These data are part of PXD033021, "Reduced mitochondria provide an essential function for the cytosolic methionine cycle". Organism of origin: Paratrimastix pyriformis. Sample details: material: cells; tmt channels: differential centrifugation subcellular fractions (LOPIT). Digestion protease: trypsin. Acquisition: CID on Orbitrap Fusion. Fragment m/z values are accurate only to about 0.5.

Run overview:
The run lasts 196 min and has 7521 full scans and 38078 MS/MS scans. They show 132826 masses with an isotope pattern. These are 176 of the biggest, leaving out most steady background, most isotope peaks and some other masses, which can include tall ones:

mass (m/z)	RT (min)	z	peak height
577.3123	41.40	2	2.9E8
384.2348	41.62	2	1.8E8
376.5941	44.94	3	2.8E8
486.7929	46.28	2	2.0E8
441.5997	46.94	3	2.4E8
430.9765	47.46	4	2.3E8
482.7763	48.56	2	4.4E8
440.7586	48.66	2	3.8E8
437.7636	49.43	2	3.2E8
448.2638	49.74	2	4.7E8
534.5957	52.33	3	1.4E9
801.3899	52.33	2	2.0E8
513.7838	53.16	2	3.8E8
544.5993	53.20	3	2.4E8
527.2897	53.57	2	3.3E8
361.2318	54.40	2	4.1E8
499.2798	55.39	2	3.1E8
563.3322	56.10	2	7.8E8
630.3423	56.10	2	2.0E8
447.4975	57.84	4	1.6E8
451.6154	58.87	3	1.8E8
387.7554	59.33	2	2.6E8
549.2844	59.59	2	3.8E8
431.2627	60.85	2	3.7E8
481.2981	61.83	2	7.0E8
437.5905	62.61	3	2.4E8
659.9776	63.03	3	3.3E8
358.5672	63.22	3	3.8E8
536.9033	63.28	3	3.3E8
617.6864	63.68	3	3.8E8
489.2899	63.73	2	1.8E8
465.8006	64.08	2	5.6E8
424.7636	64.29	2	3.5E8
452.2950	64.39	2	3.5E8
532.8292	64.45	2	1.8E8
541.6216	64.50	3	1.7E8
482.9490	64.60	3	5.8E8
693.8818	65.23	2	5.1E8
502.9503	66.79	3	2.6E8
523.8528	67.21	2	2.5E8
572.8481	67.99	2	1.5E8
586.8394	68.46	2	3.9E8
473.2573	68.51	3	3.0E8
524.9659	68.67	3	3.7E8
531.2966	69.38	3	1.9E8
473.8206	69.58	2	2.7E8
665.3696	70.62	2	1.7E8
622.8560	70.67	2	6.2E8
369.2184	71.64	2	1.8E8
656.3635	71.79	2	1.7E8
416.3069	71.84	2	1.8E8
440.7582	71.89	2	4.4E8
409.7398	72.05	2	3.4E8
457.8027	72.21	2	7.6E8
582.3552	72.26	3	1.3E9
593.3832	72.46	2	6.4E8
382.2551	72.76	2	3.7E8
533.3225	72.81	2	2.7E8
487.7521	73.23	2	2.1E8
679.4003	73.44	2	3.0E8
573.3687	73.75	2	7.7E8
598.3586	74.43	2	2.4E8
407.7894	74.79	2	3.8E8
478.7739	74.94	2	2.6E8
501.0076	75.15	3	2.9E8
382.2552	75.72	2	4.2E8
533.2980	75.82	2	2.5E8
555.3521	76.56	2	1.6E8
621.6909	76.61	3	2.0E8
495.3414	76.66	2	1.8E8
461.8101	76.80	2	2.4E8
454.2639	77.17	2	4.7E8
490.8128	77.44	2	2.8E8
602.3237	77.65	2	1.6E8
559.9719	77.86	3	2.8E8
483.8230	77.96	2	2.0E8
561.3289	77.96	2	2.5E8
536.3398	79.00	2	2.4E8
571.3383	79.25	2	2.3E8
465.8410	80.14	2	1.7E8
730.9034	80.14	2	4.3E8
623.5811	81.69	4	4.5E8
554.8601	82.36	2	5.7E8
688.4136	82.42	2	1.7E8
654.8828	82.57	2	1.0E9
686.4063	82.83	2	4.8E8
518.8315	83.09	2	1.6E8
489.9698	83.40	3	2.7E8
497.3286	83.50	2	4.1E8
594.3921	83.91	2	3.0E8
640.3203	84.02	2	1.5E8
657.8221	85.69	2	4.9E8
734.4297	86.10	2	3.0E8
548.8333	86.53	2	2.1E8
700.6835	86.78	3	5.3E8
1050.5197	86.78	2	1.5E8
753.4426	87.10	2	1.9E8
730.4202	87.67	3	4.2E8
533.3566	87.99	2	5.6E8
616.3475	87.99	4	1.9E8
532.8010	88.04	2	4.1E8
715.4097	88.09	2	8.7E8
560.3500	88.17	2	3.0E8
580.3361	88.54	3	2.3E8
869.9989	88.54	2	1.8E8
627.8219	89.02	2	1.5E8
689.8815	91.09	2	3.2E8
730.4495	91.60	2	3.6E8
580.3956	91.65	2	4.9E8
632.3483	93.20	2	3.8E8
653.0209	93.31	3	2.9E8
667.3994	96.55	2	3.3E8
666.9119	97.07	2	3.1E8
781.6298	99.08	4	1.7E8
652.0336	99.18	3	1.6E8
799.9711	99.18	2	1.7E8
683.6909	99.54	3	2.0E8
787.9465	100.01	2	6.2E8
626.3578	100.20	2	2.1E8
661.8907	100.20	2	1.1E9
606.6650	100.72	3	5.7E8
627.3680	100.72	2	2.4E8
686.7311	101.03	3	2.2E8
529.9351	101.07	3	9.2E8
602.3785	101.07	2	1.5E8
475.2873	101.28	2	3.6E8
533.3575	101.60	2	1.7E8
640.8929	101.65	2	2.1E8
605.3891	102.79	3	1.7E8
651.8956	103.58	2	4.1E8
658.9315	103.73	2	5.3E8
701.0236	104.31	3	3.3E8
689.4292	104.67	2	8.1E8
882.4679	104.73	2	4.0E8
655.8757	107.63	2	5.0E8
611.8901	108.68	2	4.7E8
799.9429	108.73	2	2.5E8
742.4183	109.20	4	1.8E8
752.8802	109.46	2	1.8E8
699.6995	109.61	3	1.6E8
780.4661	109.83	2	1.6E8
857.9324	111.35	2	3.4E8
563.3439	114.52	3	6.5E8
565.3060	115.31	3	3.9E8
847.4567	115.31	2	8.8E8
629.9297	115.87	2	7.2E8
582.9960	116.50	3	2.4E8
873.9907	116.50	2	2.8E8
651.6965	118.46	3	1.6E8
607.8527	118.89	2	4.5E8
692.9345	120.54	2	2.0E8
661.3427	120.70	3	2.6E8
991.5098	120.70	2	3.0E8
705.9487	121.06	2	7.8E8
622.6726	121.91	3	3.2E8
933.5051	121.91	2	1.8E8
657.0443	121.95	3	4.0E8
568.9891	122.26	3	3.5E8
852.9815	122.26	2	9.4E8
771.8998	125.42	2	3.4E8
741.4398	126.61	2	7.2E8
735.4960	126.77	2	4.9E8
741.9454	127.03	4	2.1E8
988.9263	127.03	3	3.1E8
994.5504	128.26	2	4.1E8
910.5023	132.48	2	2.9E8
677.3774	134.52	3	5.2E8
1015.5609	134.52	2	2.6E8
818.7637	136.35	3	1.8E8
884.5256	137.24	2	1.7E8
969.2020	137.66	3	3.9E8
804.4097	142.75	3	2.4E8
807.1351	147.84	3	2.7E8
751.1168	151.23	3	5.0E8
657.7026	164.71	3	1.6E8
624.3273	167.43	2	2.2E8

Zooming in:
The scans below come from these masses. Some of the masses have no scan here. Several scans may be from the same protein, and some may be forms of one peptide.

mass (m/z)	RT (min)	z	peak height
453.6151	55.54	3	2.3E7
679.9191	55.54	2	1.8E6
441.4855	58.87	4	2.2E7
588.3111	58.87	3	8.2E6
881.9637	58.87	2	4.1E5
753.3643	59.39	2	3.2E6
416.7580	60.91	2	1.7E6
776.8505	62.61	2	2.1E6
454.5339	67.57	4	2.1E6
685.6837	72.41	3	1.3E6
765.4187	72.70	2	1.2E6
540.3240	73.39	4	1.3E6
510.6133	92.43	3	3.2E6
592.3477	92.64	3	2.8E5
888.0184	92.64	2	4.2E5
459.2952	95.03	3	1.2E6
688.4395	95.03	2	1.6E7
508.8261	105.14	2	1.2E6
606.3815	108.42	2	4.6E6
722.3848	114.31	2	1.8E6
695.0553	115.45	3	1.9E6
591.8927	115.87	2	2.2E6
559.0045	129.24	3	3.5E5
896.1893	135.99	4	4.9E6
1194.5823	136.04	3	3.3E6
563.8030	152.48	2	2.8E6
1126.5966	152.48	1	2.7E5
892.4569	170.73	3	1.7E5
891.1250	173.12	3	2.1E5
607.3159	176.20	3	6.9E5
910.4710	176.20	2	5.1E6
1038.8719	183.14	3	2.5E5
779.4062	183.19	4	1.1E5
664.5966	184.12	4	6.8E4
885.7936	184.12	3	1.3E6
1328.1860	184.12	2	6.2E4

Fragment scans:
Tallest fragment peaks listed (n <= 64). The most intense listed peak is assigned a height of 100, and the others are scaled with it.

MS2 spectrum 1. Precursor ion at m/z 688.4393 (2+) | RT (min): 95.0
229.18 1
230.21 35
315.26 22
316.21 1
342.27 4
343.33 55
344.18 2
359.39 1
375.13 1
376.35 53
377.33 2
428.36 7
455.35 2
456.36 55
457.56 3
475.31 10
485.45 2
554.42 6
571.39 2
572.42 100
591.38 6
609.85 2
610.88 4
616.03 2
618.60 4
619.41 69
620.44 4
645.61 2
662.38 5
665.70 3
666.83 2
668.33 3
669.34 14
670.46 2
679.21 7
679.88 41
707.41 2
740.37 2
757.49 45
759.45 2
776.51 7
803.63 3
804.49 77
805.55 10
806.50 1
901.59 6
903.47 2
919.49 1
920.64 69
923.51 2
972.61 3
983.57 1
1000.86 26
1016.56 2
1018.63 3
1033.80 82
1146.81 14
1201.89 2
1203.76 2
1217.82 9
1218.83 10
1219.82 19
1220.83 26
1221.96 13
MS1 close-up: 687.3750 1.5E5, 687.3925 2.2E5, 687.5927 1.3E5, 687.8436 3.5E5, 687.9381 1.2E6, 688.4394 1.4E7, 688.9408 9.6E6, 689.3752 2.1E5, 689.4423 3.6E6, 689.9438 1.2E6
Assignment: (+229.16)-IIYANPVK(+229.16)
Confidence in the match: confident
Source protein: ornithine decarboxylase (PAPYR_3205, A0ABQ8UN30)
Fragment matches: y1 +K(+229.16) 376.35, y2 +V 475.31, y3 +P 572.42, y5 +AN 757.49, y6 +Y 920.64, y7 +I 1033.80, b1 +(+229.16)-I 343.33, b2 +I 456.36, b3 +Y 619.41, b5 +AN 804.49, b6 +P 901.59, y3-H2O 554.42, y4-NH3 669.34, y6-NH3 903.47, a1 315.26, a2 428.36, a3 591.38, a4 662.38, a5 776.51, a7 972.61, precursor-H2O^2 679.88, y1 iso1 377.33, b2 iso1 457.56, b3 iso1 620.44, y4-NH3 iso1 670.46, b5 iso1 805.55

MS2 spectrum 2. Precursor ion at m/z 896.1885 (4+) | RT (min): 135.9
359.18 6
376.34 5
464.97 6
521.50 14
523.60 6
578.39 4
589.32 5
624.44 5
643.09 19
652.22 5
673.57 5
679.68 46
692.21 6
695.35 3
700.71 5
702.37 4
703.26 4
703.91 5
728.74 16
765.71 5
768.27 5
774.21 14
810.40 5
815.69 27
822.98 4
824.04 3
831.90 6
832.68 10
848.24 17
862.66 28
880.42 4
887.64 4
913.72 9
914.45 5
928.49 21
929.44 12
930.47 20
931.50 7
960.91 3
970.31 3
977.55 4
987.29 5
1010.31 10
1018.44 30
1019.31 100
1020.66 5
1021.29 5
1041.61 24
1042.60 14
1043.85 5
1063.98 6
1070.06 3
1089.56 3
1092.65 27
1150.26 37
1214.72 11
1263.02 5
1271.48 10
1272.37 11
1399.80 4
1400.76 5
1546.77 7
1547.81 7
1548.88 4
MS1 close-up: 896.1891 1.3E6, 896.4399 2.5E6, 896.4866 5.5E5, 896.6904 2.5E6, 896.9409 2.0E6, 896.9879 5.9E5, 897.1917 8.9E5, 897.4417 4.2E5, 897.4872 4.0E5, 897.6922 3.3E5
Assignment: (+229.16)-GSDYYLINEDFPLYQEC(+57.02)QAHVDATFK(+229.16)
Confidence in the match: confident
Source protein: Alpha-1,4 glucan phosphorylase (PAPYR_3115, A0ABQ8UUU0)
Fragment matches: y1 +K(+229.16) 376.34, y3 +TF 624.44, y4 +A 695.35, y5 +D 810.40, y13^2 913.72, y14^2 +L 970.31, y15^2 +P 1018.44, y15^3 679.68, y16^3 +F 728.74, y19^2 +NED 1271.48, b4 652.22, b6 +YL 928.49, b7 +I 1041.61, b7^2 521.50, b9^2 +NE 643.09, b10 +D 1399.80, b11 +F 1546.77, b11^2 774.21, b6 iso1 929.44, b7 iso1 1042.60, b11 iso1 1547.81

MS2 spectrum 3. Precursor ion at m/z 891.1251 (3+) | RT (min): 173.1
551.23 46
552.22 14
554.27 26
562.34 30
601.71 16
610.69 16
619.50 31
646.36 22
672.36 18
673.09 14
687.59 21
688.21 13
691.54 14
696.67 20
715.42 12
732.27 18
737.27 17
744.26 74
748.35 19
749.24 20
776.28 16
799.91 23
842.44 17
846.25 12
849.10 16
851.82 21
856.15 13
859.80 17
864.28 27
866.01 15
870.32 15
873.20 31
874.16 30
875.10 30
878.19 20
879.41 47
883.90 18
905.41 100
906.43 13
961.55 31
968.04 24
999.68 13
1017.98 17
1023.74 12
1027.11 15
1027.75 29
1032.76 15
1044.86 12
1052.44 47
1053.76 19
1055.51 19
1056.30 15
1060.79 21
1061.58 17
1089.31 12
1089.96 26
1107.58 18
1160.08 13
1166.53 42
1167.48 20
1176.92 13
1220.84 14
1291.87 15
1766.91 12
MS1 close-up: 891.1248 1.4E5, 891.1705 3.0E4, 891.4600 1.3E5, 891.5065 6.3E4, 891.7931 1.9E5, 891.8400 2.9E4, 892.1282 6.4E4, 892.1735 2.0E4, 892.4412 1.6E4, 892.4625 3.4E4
Assignment: (+229.16)-LAAC(+57.02)FIDSLATLNM(+15.99)PAWGYGVR
Confidence in the match: fairly confident
Source protein: Alpha-1,4 glucan phosphorylase (PAPYR_3115, A0ABQ8UUU0)
Fragment matches: y5 551.23, y6 +W 737.27, y8 +PA 905.41, y9 +M(+15.99) 1052.44, y10 +N 1166.53, b8 1107.58, b16^2 968.04, b18^2 +WG 1089.96, b12-H2O^2 744.26, y16^2 or b14^2 883.90, y16 or b14 1766.91, y5 iso1 552.22, y8 iso1 906.43, y10 iso1 1167.48

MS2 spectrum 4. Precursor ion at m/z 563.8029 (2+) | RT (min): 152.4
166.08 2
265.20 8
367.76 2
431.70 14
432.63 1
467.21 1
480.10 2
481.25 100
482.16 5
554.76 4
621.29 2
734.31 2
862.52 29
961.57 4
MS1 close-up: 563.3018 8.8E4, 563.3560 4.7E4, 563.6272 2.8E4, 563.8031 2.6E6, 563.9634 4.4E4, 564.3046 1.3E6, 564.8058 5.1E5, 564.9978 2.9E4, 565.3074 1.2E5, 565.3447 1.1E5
Assignment: (+229.16)-EFDLQVF
Confidence in the match: confident
Source protein: Alpha-1,4 glucan phosphorylase (PAPYR_3115, A0ABQ8UUU0)
Fragment matches: y1 +F 166.08, y2 +V 265.20, b4 734.31, b5 +Q 862.52, b6 +V 961.57, precursor-H2O^2 554.76

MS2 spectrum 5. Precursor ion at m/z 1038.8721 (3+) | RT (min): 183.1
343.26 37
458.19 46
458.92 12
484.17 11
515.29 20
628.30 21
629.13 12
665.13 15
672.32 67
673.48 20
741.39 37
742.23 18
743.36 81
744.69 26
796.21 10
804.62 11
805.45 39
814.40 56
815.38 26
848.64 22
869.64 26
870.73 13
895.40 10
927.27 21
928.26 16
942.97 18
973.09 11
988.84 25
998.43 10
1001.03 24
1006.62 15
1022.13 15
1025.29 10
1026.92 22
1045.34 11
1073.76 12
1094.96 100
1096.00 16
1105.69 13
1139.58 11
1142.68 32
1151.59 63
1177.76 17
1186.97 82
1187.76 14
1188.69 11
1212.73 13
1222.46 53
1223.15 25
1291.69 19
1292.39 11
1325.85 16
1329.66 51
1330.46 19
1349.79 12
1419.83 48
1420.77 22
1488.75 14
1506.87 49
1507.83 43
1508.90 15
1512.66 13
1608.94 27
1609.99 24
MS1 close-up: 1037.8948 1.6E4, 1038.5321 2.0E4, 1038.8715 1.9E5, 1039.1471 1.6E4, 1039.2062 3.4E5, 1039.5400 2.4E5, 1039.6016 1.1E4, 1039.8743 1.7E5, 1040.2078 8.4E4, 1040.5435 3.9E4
Assignment: (+229.16)-TLALLGAGFDC(+57.02)ASPGEIADVLAADVDPAR
Confidence in the match: confident
Source protein: ornithine decarboxylase (PAPYR_3205, A0ABQ8UN30)
Fragment matches: y3 +PAR 343.26, y4 +D 458.19, y6 +DV 672.32, y7 +A 743.36, y8 +A 814.40, y9 +L 927.27, y12 +ADV 1212.73, y13 +I 1325.85, y16 +PGE 1608.94, y17^2 +S 848.64, b3 +(+229.16)-TLA 515.29, b4 +L 628.30, b5 +L 741.39, b7 +GA 869.64, b9 +GF 1073.76, b12 +DC(+57.02)A 1419.83, b13 +S 1506.87, b16^2 +PGE 895.40, b19^2 +IAD 1045.34, b21^2 +VL 1151.59, b22^2 +A 1186.97, b23^2 +A 1222.46, b25^2 +DV 1329.66, y26-H2O^2 1291.69, b13-H2O 1488.75, b17-H2O^2 942.97, b22-H2O^2 1177.76, y21^2 or b20^2 1094.96, y6 iso1 673.48, b5 iso1 742.23, y8 iso1 815.38, b7 iso1 870.73, b12 iso1 1420.77, b13 iso1 1507.83, y16 iso1 1609.99

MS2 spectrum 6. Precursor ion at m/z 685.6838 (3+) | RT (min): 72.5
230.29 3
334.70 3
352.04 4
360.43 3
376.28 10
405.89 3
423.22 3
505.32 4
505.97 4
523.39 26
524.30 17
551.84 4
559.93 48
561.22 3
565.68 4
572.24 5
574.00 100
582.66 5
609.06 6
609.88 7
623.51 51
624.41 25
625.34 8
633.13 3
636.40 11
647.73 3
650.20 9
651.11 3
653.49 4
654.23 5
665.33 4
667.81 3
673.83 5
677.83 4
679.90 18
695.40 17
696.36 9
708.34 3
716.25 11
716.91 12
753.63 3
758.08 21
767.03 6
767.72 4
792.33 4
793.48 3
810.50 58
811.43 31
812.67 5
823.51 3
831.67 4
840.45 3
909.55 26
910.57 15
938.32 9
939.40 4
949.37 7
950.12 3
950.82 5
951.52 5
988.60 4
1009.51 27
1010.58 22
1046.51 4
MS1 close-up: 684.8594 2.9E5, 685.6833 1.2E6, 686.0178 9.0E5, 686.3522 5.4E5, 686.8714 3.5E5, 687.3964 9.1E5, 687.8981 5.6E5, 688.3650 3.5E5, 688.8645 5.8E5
Compared with scan 2, the neutral mass is about 1526.70 Da lighter. Recurring here: scan 2's y1, y3, y4 and y5.
Assignment: (+229.16)-YQEC(+57.02)QAHVDATFK(+229.16)
Confidence in the match: confident
Source protein: Alpha-1,4 glucan phosphorylase (PAPYR_3115, A0ABQ8UUU0)
Fragment matches: y1 +K(+229.16) 376.28, y2 +F 523.39, y3 +T 624.41, y4 +A 695.40, y5 +D 810.50, y6 +V 909.55, y7 +H 1046.51, b5 938.32, b6 +A 1009.51, b7^2 +H 574.00, b10^2 +VDA 716.25, b11^2 +T 767.03, b12^2 +F 840.45, b11-H2O^2 758.08, y9^2 or b8^2 623.51, precursor-H2O^3 679.90, y3 iso1 625.34, y4 iso1 696.36, y5 iso1 811.43, y6 iso1 910.57, b5 iso1 939.40

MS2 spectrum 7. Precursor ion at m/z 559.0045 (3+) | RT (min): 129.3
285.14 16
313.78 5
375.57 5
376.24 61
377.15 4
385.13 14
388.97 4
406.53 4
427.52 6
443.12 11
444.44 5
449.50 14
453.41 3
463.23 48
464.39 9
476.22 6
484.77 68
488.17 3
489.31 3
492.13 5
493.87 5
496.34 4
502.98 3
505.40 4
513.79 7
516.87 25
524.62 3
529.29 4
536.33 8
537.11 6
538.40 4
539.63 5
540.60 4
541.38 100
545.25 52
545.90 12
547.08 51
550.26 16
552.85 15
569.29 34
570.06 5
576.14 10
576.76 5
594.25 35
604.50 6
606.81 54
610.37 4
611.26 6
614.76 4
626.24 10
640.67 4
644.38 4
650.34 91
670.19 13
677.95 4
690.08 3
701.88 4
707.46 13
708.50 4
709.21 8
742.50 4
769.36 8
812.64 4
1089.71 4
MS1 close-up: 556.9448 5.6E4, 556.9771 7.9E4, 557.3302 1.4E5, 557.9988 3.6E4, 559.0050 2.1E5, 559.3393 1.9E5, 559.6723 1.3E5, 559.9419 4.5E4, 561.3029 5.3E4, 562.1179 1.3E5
Assignment: no peptide assigned

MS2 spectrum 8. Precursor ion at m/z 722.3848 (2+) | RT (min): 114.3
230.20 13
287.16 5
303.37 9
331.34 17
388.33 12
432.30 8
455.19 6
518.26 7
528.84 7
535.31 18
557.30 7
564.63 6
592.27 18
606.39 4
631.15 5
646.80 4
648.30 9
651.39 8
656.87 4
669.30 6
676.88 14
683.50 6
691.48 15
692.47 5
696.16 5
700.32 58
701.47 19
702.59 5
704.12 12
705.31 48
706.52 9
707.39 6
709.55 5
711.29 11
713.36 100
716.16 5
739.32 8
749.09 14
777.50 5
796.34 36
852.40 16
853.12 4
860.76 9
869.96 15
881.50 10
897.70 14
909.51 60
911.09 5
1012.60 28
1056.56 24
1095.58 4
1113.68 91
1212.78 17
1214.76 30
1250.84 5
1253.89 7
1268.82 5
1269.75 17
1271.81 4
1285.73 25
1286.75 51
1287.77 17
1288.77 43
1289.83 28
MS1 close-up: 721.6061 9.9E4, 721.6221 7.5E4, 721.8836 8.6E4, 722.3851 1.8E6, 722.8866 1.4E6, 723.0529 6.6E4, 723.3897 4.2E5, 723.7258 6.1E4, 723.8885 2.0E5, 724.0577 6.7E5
Assignment: (+229.16)-TTC(+57.02)FGLFGVGR
Confidence in the match: confident
Source protein: Uncharacterized protein (PAPYR_1154, A0ABQ8US92)
Fragment matches: y4 388.33, y5 +F 535.31, y6 +L 648.30, y7 +G 705.31, y8 +F 852.40, y9 +C(+57.02) 1012.60, y10 +T 1113.68, y10^2 557.30, b2 +(+229.16)-TT 432.30, b3 +C(+57.02) 592.27, b4 +F 739.32, b5 +G 796.34, b6 +L 909.51, b7 +F 1056.56, b9 +GV 1212.78, b10 +G 1269.75, y5-NH3 518.26, a1 303.37, a4 711.29, a6 881.50, y3 or b1 331.34, precursor-H2O^2 713.36

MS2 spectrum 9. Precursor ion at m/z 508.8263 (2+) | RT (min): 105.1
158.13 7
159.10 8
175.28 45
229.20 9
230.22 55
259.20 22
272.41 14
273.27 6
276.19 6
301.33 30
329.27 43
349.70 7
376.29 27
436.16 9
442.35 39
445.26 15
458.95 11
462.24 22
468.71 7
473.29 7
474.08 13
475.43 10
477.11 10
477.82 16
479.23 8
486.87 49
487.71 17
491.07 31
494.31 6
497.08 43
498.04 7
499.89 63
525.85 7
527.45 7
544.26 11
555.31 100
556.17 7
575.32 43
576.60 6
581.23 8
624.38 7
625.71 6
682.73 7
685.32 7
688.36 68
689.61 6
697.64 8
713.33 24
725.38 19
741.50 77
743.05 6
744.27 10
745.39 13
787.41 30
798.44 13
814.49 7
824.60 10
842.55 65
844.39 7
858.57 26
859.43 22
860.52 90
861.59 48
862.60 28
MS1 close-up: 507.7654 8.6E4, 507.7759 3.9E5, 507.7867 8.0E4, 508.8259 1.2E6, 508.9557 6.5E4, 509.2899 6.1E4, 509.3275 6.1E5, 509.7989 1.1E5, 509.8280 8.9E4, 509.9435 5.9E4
Assignment: (+229.16)-VLLGMVR
Confidence in the match: tentative
Source protein: Uncharacterized protein (PAPYR_8373, A0ABQ8UEW4), if the peptide is right
Fragment matches: y1 +R 175.28, y4 +GMV 462.24, y5 +L 575.32, y6 +L 688.36, b1 +(+229.16)-V 329.27, b2 +L 442.35, b3 +L 555.31, b6 +GMV 842.55, y1-NH3 158.13, y4-NH3 445.26, b5-H2O 725.38, b6-H2O 824.60, a1 301.33, a3 527.45, a6 814.49, precursor-H2O^2 499.89, b3 iso1 556.17

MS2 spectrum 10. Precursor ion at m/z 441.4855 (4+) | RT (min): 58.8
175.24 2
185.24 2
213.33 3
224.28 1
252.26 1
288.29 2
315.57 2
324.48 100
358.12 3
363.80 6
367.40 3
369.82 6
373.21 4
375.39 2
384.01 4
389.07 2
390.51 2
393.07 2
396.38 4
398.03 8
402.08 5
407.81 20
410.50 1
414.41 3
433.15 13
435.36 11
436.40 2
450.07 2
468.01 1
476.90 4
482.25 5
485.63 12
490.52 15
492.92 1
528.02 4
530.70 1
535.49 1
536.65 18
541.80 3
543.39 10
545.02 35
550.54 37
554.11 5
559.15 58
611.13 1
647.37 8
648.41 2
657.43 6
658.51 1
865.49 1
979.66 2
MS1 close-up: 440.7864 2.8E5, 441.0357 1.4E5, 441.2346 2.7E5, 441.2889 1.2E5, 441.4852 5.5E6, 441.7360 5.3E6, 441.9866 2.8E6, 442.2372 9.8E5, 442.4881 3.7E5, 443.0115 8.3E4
Assignment: (+229.16)-ALENHANHPDFLR
Confidence in the match: confident
Source protein: Alpha-1,4 glucan phosphorylase (PAPYR_3115, A0ABQ8UUU0)
Fragment matches: y3 +FLR 435.36, y5 +PD 647.37, y8^2 +ANH 485.63, y9^2 +H 554.11, y10^3 +N 407.81, b2 +(+229.16)-AL 414.41, b3 +E 543.39, b4 +N 657.43, b6 +HA 865.49, b6^2 433.15, b7^2 +N 490.52, b8^2 +H 559.15, y9-H2O^2 545.02, b2-H2O 396.38, y4 or b8-NH3^2 550.54, y3 iso1 436.40, y5 iso1 648.41, b4 iso1 658.51

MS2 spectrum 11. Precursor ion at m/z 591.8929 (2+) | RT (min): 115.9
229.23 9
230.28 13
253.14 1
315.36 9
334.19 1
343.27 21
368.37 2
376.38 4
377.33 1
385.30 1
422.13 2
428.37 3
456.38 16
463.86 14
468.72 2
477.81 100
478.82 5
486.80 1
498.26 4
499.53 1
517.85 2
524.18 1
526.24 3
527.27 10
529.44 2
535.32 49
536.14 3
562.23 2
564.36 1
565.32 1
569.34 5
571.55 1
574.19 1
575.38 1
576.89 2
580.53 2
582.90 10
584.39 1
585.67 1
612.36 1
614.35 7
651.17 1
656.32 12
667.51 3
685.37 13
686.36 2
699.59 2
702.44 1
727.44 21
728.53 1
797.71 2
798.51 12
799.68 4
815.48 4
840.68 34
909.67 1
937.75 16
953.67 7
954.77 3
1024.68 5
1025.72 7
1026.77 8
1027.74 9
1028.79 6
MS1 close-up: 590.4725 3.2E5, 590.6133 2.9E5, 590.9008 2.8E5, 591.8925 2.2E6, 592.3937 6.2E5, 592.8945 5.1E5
Assignment: (+229.16)-LIASALRPL
Confidence in the match: confident
Source protein: ornithine decarboxylase (PAPYR_3205, A0ABQ8UN30)
Fragment matches: y2 +PL 229.23, y4 +LR 498.26, y5 +A 569.34, y6 +S 656.32, y7 +A 727.44, y8 +I 840.68, b1 +(+229.16)-L 343.27, b2 +I 456.38, b3 +A 527.27, b4 +S 614.35, b5 +A 685.37, b6 +L 798.51, b7^2 +R 477.81, b5-H2O 667.51, b7-NH3 937.75, a1 315.36, a2 428.37, precursor-H2O^2 582.90, b5 iso1 686.36, y7 iso1 728.53, b6 iso1 799.68

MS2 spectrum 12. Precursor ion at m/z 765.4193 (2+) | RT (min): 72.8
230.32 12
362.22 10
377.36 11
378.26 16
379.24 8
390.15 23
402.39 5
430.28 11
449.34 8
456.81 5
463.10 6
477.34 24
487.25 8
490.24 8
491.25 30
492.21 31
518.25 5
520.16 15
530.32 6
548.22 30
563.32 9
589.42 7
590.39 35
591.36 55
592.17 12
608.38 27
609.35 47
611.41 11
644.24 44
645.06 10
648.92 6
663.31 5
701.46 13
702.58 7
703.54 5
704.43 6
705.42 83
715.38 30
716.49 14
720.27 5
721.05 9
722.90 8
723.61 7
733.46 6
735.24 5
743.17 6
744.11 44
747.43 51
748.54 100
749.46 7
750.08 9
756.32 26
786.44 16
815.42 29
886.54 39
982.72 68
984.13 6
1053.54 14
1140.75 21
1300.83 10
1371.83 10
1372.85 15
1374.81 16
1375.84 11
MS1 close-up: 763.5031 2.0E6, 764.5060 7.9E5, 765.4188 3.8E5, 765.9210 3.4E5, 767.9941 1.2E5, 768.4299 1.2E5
Assignment: (+229.16)-C(+57.02)SAPVAPLATGTR
Confidence in the match: confident
Source protein: Uncharacterized protein (PAPYR_1154, A0ABQ8US92)
Fragment matches: y7 715.38, y8 +A 786.44, y10 +PV 982.72, y10^2 492.21, y11 +A 1053.54, y12 +S 1140.75, b1 +(+229.16)-C(+57.02) 390.15, b2 +S 477.34, b3 +A 548.22, b6 +PVA 815.42, y5-H2O 487.25, y11-H2O^2 518.25, b3-H2O 530.32, a1 362.22, a2 449.34, a3 520.16, precursor-H2O^2 756.32, y7 iso1 716.49

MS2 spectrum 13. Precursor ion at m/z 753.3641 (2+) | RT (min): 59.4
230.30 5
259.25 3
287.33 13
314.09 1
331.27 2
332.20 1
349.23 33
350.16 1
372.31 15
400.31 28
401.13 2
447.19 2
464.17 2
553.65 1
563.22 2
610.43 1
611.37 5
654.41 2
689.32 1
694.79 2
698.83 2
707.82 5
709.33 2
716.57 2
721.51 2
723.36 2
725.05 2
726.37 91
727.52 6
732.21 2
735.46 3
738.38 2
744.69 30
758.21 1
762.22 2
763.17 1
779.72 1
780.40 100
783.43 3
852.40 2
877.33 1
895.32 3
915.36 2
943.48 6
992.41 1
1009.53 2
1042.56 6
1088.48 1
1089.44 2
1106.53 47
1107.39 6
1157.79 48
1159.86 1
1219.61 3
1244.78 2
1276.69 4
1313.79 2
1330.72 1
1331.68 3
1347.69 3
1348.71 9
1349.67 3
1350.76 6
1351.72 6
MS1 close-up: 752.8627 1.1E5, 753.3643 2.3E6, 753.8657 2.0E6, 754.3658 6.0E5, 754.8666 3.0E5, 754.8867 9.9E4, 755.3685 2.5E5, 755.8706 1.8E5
Assignment: (+229.16)-GLPNDGC(+57.02)VDSSR
Confidence in the match: confident
Source protein: Uncharacterized protein (PAPYR_1154, A0ABQ8US92)
Fragment matches: y3 +SSR 349.23, y4 +D 464.17, y6 +C(+57.02)V 723.36, y7 +G 780.40, y8 +D 895.32, y9 +N 1009.53, y10 +P 1106.53, y11 +L 1219.61, b1 +(+229.16)-G 287.33, b2 +L 400.31, b4 +PN 611.37, b5 +D 726.37, b6 +G 783.43, b7 +C(+57.02) 943.48, b8 +V 1042.56, b11 +DSS 1331.68, y3-H2O 331.27, y4-NH3 447.19, y10-NH3 1089.44, a1 259.25, a2 372.31, precursor-H2O^2 744.69, y3 iso1 350.16, b2 iso1 401.13, b5 iso1 727.52, y10 iso1 1107.39

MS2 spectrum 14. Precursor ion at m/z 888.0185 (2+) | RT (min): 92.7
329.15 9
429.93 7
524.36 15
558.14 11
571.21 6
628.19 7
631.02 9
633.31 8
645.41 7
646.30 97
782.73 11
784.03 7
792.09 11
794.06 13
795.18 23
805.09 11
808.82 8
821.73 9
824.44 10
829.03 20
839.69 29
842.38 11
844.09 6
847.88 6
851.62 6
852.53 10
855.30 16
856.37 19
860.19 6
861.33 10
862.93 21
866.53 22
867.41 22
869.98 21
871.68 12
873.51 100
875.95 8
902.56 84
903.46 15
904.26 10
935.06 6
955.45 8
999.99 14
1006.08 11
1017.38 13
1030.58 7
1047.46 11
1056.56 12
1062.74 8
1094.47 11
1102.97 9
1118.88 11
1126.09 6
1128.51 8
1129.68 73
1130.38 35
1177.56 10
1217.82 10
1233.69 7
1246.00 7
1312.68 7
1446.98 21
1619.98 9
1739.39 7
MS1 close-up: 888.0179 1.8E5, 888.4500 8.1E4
Assignment: (+229.16)-VTQVTDPATGLSK(+229.16)
Confidence in the match: confident
Source protein: Alpha-1,4 glucan phosphorylase (PAPYR_3115, A0ABQ8UUU0)
Fragment matches: y4 633.31, y7 +PAT 902.56, y8 +D 1017.38, y9 +T 1118.88, y10 +V 1217.82, y12 +TQ 1446.98, b1 +(+229.16)-V 329.15, b3 +TQ 558.14, b6 +VTD 873.51, b11 1312.68, b6-NH3 856.37, y7 iso1 903.46

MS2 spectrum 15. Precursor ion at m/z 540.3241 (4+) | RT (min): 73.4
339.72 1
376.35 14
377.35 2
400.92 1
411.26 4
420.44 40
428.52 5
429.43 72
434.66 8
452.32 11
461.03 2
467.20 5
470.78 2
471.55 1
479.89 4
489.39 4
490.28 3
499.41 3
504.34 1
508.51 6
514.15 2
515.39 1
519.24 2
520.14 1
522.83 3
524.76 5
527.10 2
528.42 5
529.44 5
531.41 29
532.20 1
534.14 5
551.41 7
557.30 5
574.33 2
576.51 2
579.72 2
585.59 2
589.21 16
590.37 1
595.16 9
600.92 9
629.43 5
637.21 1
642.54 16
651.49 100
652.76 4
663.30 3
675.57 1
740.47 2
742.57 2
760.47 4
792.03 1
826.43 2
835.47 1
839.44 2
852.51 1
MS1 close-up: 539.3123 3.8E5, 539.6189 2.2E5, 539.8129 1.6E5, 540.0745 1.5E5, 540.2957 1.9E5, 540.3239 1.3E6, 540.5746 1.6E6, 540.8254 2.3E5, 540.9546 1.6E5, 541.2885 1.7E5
Assignment: (+229.16)-RPIAHPDAITPPSSLK(+229.16)
Confidence in the match: fairly confident
Source protein: Transcription factor unc-37 (PAPYR_10714, A0ABQ8U5E3)
Fragment matches: y1 +K(+229.16) 376.35, y2 +L 489.39, y4 +SS 663.30, y5 +P 760.47, y6^2 +P 429.43, y10^2 629.43, b9^2 600.92, b10^2 +T 651.49, b10^3 434.66, b15^3 595.16, y5-H2O 742.57, b10-H2O^2 642.54, y1 iso1 377.35

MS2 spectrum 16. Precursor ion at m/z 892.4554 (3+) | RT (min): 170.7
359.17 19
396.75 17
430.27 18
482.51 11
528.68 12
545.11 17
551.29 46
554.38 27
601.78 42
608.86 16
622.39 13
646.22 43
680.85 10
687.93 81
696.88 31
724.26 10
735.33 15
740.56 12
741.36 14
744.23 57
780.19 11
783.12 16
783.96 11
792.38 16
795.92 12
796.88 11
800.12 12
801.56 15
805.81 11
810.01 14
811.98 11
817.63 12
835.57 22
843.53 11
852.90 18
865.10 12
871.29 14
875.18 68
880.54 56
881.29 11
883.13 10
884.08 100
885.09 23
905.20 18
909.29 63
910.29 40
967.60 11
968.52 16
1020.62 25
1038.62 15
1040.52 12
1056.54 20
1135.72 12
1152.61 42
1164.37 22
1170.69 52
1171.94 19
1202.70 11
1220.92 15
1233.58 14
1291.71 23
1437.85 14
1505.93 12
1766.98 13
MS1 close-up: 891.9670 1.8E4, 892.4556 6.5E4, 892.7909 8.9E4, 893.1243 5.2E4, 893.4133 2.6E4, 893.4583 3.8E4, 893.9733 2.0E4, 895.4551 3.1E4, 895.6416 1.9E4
Compared with scan 3, the neutral mass is about 3.99 Da heavier. Recurring here: scan 3's y5. Shifted by that mass: that scan's y6 to 741.36, y8 to 909.29, y9 to 1056.54, y10 to 1170.69.
Assignment: (+229.16)-LAAC(+57.02)FIDSLATLNM(+15.99)PAW(+3.99)GYGVR
Confidence in the match: fairly confident
Source protein: Alpha-1,4 glucan phosphorylase (PAPYR_3115, A0ABQ8UUU0)
Fragment matches: y5 551.29, y6 +W(+3.99) 741.36, y8 +PA 909.29, y9 +M(+15.99) 1056.54, y9^2 528.68, y10 +N 1170.69, b5 792.38, b7 +ID 1020.62, b10 +SLA 1291.71, b11^2 +T 696.88, b12 +L 1505.93, b14 +NM(+15.99) 1766.98, b14^2 884.08, y10-H2O 1152.61, b9-H2O 1202.70, b11-H2O^2 687.93, b13-H2O^2 801.56, b14-H2O^2 875.18, b19-H2O^2 1164.37, y8 iso1 910.29

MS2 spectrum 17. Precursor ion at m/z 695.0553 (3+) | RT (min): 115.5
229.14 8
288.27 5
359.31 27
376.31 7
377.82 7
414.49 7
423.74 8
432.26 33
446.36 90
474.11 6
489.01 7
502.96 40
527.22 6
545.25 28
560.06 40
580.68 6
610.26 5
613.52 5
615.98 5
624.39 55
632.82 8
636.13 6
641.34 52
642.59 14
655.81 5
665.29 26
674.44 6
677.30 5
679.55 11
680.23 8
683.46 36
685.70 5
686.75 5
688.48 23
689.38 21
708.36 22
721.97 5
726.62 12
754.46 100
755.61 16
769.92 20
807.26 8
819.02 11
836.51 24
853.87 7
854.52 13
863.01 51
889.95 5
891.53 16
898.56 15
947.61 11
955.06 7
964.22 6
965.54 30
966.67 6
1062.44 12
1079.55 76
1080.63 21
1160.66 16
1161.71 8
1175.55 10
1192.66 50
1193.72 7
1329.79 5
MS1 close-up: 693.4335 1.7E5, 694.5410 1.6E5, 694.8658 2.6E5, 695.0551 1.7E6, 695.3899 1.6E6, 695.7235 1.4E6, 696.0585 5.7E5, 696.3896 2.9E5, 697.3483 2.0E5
Assignment: (+229.16)-ALLNLHLNEQYADALR
Confidence in the match: confident
Source protein: Alpha-1,4 glucan phosphorylase (PAPYR_3115, A0ABQ8UUU0)
Fragment matches: y2 +LR 288.27, y3 +A 359.31, y5 +AD 545.25, y6 +Y 708.36, y7 +Q 836.51, y8 +E 965.54, y9 +N 1079.55, y10 +L 1192.66, y11 +H 1329.79, y11^2 665.29, y12^2 +L 721.97, b2 +(+229.16)-AL 414.49, b4 +LN 641.34, b5 +L 754.46, b6 +H 891.53, b6^2 446.36, b7^2 +L 502.96, b8^2 +N 560.06, b9^2 +E 624.39, b10^2 +Q 688.48, b13^2 +YAD 863.01, b14^2 +A 898.56, b15^2 +L 955.06, y9-NH3 1062.44, y10-NH3 1175.55, b10-H2O^2 679.55, a4 613.52, a5 726.62, b11^2 or y13-H2O^2 769.92, b5 iso1 755.61, y8 iso1 966.67, y9 iso1 1080.63, y10 iso1 1193.72

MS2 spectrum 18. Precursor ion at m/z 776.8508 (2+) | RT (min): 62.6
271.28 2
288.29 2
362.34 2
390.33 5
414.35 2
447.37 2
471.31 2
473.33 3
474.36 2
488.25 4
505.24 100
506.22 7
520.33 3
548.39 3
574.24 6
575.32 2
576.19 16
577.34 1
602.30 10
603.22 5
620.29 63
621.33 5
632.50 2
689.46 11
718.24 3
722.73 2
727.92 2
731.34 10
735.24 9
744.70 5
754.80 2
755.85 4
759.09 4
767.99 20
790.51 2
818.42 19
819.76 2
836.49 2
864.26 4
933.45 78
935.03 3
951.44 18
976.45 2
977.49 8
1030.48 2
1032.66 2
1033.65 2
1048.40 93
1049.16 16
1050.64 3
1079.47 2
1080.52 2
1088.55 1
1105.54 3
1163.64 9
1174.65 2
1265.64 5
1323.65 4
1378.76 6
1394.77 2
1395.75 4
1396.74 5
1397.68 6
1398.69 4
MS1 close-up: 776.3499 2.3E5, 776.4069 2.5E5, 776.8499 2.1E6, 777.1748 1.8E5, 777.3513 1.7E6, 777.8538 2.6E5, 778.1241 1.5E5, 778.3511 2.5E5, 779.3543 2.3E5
Assignment: (+229.16)-C(+57.02)GEIEDN(+0.98)GC(+57.02)IR
Confidence in the match: confident
Source protein: Polymer-forming cytoskeletal family protein (PAPYR_5260, A0ABQ8UIC7)
Fragment matches: y4 505.24, y5 +N(+0.98) 620.29, y6 +D 735.24, y7 +E 864.26, y8 +I 977.49, y10 +GE 1163.64, b1 +(+229.16)-C(+57.02) 390.33, b2 +G 447.37, b3 +E 576.19, b4 +I 689.46, b5 +E 818.42, b6 +D 933.45, b7 +N(+0.98) 1048.40, b8 +G 1105.54, b9 +C(+57.02) 1265.64, b10 +I 1378.76, y4-NH3 488.25, y5-H2O 602.30, y6-NH3 718.24, a1 362.34, a3 548.39, precursor-H2O^2 767.99, y4 iso1 506.22, b3 iso1 577.34, y5 iso1 621.33

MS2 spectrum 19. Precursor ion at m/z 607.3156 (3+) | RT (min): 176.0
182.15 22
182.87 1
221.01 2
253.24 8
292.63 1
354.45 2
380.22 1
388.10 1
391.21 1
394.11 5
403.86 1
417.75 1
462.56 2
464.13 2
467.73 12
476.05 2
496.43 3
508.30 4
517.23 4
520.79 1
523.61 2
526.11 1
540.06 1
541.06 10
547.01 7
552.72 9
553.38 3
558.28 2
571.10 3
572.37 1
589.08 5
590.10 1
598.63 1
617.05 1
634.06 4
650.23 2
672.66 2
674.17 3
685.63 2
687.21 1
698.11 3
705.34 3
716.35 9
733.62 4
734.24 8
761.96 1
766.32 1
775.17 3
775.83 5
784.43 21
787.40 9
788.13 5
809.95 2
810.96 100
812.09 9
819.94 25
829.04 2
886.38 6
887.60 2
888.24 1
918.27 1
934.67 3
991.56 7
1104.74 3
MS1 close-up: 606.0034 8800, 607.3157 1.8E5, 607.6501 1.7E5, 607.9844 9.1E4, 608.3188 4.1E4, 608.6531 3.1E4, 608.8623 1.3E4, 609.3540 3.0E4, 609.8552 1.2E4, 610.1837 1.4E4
Assignment: (+229.16)-DTIDIFGIYQATAY
Confidence in the match: confident
Source protein: Alpha-1,4 glucan phosphorylase (PAPYR_3115, A0ABQ8UUU0)
Fragment matches: y1 +Y 182.15, y2 +A 253.24, y5 +QAT 553.38, y6 +Y 716.35, y8 +GI 886.38, b5 787.40, b6 +F 934.67, b6^2 467.73, b7 +G 991.56, b7^2 496.43, b8 +I 1104.74, b8^2 552.72, b12^2 784.43, b13^2 +A 819.94, b13-H2O^2 810.96

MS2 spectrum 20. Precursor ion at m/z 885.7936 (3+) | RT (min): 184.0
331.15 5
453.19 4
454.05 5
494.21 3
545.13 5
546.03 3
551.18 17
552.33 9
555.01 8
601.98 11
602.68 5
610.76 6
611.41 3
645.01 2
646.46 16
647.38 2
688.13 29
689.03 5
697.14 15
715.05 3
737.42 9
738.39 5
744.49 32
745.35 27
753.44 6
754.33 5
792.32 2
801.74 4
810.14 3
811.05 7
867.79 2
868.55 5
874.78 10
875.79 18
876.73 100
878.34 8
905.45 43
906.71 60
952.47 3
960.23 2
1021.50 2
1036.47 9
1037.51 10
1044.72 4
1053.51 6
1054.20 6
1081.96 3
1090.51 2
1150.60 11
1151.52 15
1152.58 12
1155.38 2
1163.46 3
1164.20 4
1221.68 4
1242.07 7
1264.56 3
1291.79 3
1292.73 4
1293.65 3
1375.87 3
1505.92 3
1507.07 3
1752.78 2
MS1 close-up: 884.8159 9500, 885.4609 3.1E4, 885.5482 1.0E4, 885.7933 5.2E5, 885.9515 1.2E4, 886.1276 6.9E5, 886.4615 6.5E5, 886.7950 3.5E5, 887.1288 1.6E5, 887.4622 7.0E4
Against scan 3, this peptide measures about 15.99 Da lighter. Shared peaks include that scan's y5 and y6. Moved by the same mass, divided by the ion's charge: scan 3's b16^2 to 960.23, y9 to 1036.47, y10 to 1150.60.
Assignment: (+229.16)-LAAC(+57.02)FIDSLATLNMPAWGYGVR
Confidence in the match: confident
Source protein: Alpha-1,4 glucan phosphorylase (PAPYR_3115, A0ABQ8UUU0)
Fragment matches: y3 +GVR 331.15, y4 +Y 494.21, y5 +G 551.18, y6 +W 737.42, y9 +MPA 1036.47, y10 +N 1150.60, b5 792.32, b10 1291.79, b10^2 646.46, b11^2 +T 697.14, b12 +L 1505.92, b12^2 753.44, b16^2 960.23, b11-H2O^2 688.13, b12-H2O^2 744.49, y16^2 or b14^2 875.79, y8 or b6 905.45, y6 iso1 738.39, b12 iso1 1507.07

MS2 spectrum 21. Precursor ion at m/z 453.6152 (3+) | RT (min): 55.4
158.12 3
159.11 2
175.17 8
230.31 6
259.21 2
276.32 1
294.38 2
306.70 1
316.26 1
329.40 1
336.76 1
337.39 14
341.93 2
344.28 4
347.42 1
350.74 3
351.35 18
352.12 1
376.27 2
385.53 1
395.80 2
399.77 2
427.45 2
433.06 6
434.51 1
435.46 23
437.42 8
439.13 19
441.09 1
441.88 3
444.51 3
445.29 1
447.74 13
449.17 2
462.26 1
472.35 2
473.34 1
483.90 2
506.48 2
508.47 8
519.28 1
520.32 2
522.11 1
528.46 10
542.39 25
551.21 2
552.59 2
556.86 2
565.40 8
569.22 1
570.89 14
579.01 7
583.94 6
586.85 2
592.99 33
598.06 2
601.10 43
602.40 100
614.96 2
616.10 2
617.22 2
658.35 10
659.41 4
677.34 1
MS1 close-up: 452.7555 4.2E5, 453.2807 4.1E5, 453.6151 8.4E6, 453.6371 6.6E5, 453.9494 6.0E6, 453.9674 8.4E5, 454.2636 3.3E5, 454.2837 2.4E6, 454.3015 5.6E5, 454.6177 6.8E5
Assignment: (+229.16)-NK(+229.16)PVWTR
Confidence in the match: fairly confident
Source protein: Alpha-1,4 glucan phosphorylase (PAPYR_3115, A0ABQ8UUU0)
Fragment matches: y1 +R 175.17, y5 658.35, y6^2 +K(+229.16) 508.47, b1 +(+229.16)-N 344.28, b2^2 +K(+229.16) 351.35, b5^2 +PVW 542.39, b6^2 +T 592.99, y1-NH3 158.12, b6-H2O^2 583.94, precursor-H2O^3 447.74, y5 iso1 659.41

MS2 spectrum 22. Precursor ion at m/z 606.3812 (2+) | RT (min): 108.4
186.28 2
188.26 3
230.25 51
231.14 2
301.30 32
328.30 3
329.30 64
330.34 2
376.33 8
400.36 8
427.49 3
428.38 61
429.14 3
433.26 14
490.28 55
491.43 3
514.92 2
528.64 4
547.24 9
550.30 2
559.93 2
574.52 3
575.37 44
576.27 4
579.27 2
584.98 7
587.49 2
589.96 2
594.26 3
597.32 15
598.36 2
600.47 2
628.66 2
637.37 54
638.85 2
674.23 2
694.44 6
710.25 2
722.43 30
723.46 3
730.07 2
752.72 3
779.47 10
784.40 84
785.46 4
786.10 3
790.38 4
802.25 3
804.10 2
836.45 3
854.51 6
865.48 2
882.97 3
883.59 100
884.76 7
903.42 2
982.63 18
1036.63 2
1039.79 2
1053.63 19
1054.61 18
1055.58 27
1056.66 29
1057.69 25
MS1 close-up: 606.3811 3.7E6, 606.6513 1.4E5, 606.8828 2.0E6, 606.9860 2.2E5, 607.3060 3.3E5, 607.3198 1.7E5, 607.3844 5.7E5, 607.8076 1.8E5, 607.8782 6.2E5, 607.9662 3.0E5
Assignment: (+229.16)-VVFFGGK(+229.16)
Confidence in the match: confident
Source protein: Alpha-1,4 glucan phosphorylase (PAPYR_3115, A0ABQ8UUU0)
Fragment matches: y1 +K(+229.16) 376.33, y2 +G 433.26, y3 +G 490.28, y4 +F 637.37, y5 +F 784.40, y6 +V 883.59, b1 +(+229.16)-V 329.30, b2 +V 428.38, b3 +F 575.37, b4 +F 722.43, b5 +G 779.47, b6 +G 836.45, y6-H2O 865.48, a1 301.30, a2 400.36, a3 547.24, a4 694.44, precursor-H2O^2 597.32, y3 iso1 491.43, b3 iso1 576.27, b4 iso1 723.46, y5 iso1 785.46, y6 iso1 884.76

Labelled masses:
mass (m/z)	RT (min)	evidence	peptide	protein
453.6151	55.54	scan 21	(+229.16)-NK(+229.16)PVWTR	Alpha-1,4 glucan phosphorylase (A0ABQ8UUU0)
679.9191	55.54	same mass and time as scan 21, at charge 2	(+229.16)-NK(+229.16)PVWTR	Alpha-1,4 glucan phosphorylase (A0ABQ8UUU0)
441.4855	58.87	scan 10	(+229.16)-ALENHANHPDFLR	Alpha-1,4 glucan phosphorylase (A0ABQ8UUU0)
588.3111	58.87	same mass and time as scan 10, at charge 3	(+229.16)-ALENHANHPDFLR	Alpha-1,4 glucan phosphorylase (A0ABQ8UUU0)
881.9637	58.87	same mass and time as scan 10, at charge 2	(+229.16)-ALENHANHPDFLR	Alpha-1,4 glucan phosphorylase (A0ABQ8UUU0)
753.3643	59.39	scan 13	(+229.16)-GLPNDGC(+57.02)VDSSR	Uncharacterized protein (A0ABQ8US92)
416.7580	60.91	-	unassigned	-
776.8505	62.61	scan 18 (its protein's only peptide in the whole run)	(+229.16)-C(+57.02)GEIEDN(+0.98)GC(+57.02)IR	Polymer-forming cytoskeletal family protein (A0ABQ8UIC7) (rests on one peptide)
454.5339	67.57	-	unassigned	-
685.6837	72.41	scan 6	(+229.16)-YQEC(+57.02)QAHVDATFK(+229.16)	Alpha-1,4 glucan phosphorylase (A0ABQ8UUU0)
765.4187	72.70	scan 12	(+229.16)-C(+57.02)SAPVAPLATGTR	Uncharacterized protein (A0ABQ8US92)
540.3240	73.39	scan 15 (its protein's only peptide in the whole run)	(+229.16)-RPIAHPDAITPPSSLK(+229.16)	Transcription factor unc-37 (A0ABQ8U5E3) (rests on one peptide)
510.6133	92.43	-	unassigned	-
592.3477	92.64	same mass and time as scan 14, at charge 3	(+229.16)-VTQVTDPATGLSK(+229.16)	Alpha-1,4 glucan phosphorylase (A0ABQ8UUU0)
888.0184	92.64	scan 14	(+229.16)-VTQVTDPATGLSK(+229.16)	Alpha-1,4 glucan phosphorylase (A0ABQ8UUU0)
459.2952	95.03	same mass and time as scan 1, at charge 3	(+229.16)-IIYANPVK(+229.16)	ornithine decarboxylase (A0ABQ8UN30)
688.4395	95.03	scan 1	(+229.16)-IIYANPVK(+229.16)	ornithine decarboxylase (A0ABQ8UN30)
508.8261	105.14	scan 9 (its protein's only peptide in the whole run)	(+229.16)-VLLGMVR (uncertain)	Uncharacterized protein (A0ABQ8UEW4), if the peptide is right (rests on one peptide)
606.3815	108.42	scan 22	(+229.16)-VVFFGGK(+229.16)	Alpha-1,4 glucan phosphorylase (A0ABQ8UUU0)
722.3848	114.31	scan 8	(+229.16)-TTC(+57.02)FGLFGVGR	Uncharacterized protein (A0ABQ8US92)
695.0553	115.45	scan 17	(+229.16)-ALLNLHLNEQYADALR	Alpha-1,4 glucan phosphorylase (A0ABQ8UUU0)
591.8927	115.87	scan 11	(+229.16)-LIASALRPL	ornithine decarboxylase (A0ABQ8UN30)
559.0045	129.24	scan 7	unassigned	-
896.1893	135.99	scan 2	(+229.16)-GSDYYLINEDFPLYQEC(+57.02)QAHVDATFK(+229.16)	Alpha-1,4 glucan phosphorylase (A0ABQ8UUU0)
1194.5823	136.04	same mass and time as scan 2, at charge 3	(+229.16)-GSDYYLINEDFPLYQEC(+57.02)QAHVDATFK(+229.16)	Alpha-1,4 glucan phosphorylase (A0ABQ8UUU0)
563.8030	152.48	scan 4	(+229.16)-EFDLQVF	Alpha-1,4 glucan phosphorylase (A0ABQ8UUU0)
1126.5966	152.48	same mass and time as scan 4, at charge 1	(+229.16)-EFDLQVF	Alpha-1,4 glucan phosphorylase (A0ABQ8UUU0)
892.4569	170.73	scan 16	(+229.16)-LAAC(+57.02)FIDSLATLNM(+15.99)PAW(+3.99)GYGVR	Alpha-1,4 glucan phosphorylase (A0ABQ8UUU0)
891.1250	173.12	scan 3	(+229.16)-LAAC(+57.02)FIDSLATLNM(+15.99)PAWGYGVR	Alpha-1,4 glucan phosphorylase (A0ABQ8UUU0)
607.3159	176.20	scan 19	(+229.16)-DTIDIFGIYQATAY	Alpha-1,4 glucan phosphorylase (A0ABQ8UUU0)
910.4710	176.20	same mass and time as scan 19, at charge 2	(+229.16)-DTIDIFGIYQATAY	Alpha-1,4 glucan phosphorylase (A0ABQ8UUU0)
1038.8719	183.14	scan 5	(+229.16)-TLALLGAGFDC(+57.02)ASPGEIADVLAADVDPAR	ornithine decarboxylase (A0ABQ8UN30)
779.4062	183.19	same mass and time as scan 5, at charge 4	(+229.16)-TLALLGAGFDC(+57.02)ASPGEIADVLAADVDPAR	ornithine decarboxylase (A0ABQ8UN30)
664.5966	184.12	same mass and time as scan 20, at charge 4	(+229.16)-LAAC(+57.02)FIDSLATLNMPAWGYGVR	Alpha-1,4 glucan phosphorylase (A0ABQ8UUU0)
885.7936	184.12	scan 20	(+229.16)-LAAC(+57.02)FIDSLATLNMPAWGYGVR	Alpha-1,4 glucan phosphorylase (A0ABQ8UUU0)
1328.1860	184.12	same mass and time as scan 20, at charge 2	(+229.16)-LAAC(+57.02)FIDSLATLNMPAWGYGVR	Alpha-1,4 glucan phosphorylase (A0ABQ8UUU0)

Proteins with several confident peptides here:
- Scans 1, 5 and 11: 3 peptides of ornithine decarboxylase (PAPYR_3205, A0ABQ8UN30). These scans cover residues 81-117 and 294-302 of its 455 residues.
- Scans 2, 3, 4, 6, 10, 14, 16, 17, 19, 20, 21 and 22: 10 peptides of Alpha-1,4 glucan phosphorylase (PAPYR_3115, A0ABQ8UUU0). These scans cover residues 98-111, 152-167, 193-214, 260-272, 311-317, 575-587, 660-666 and 806-838 of its 891 residues.
- Scans 8, 12 and 13: 3 peptides of Uncharacterized protein (PAPYR_1154, A0ABQ8US92). These scans cover residues 45-56, 186-196 and 779-791 of its 1037 residues.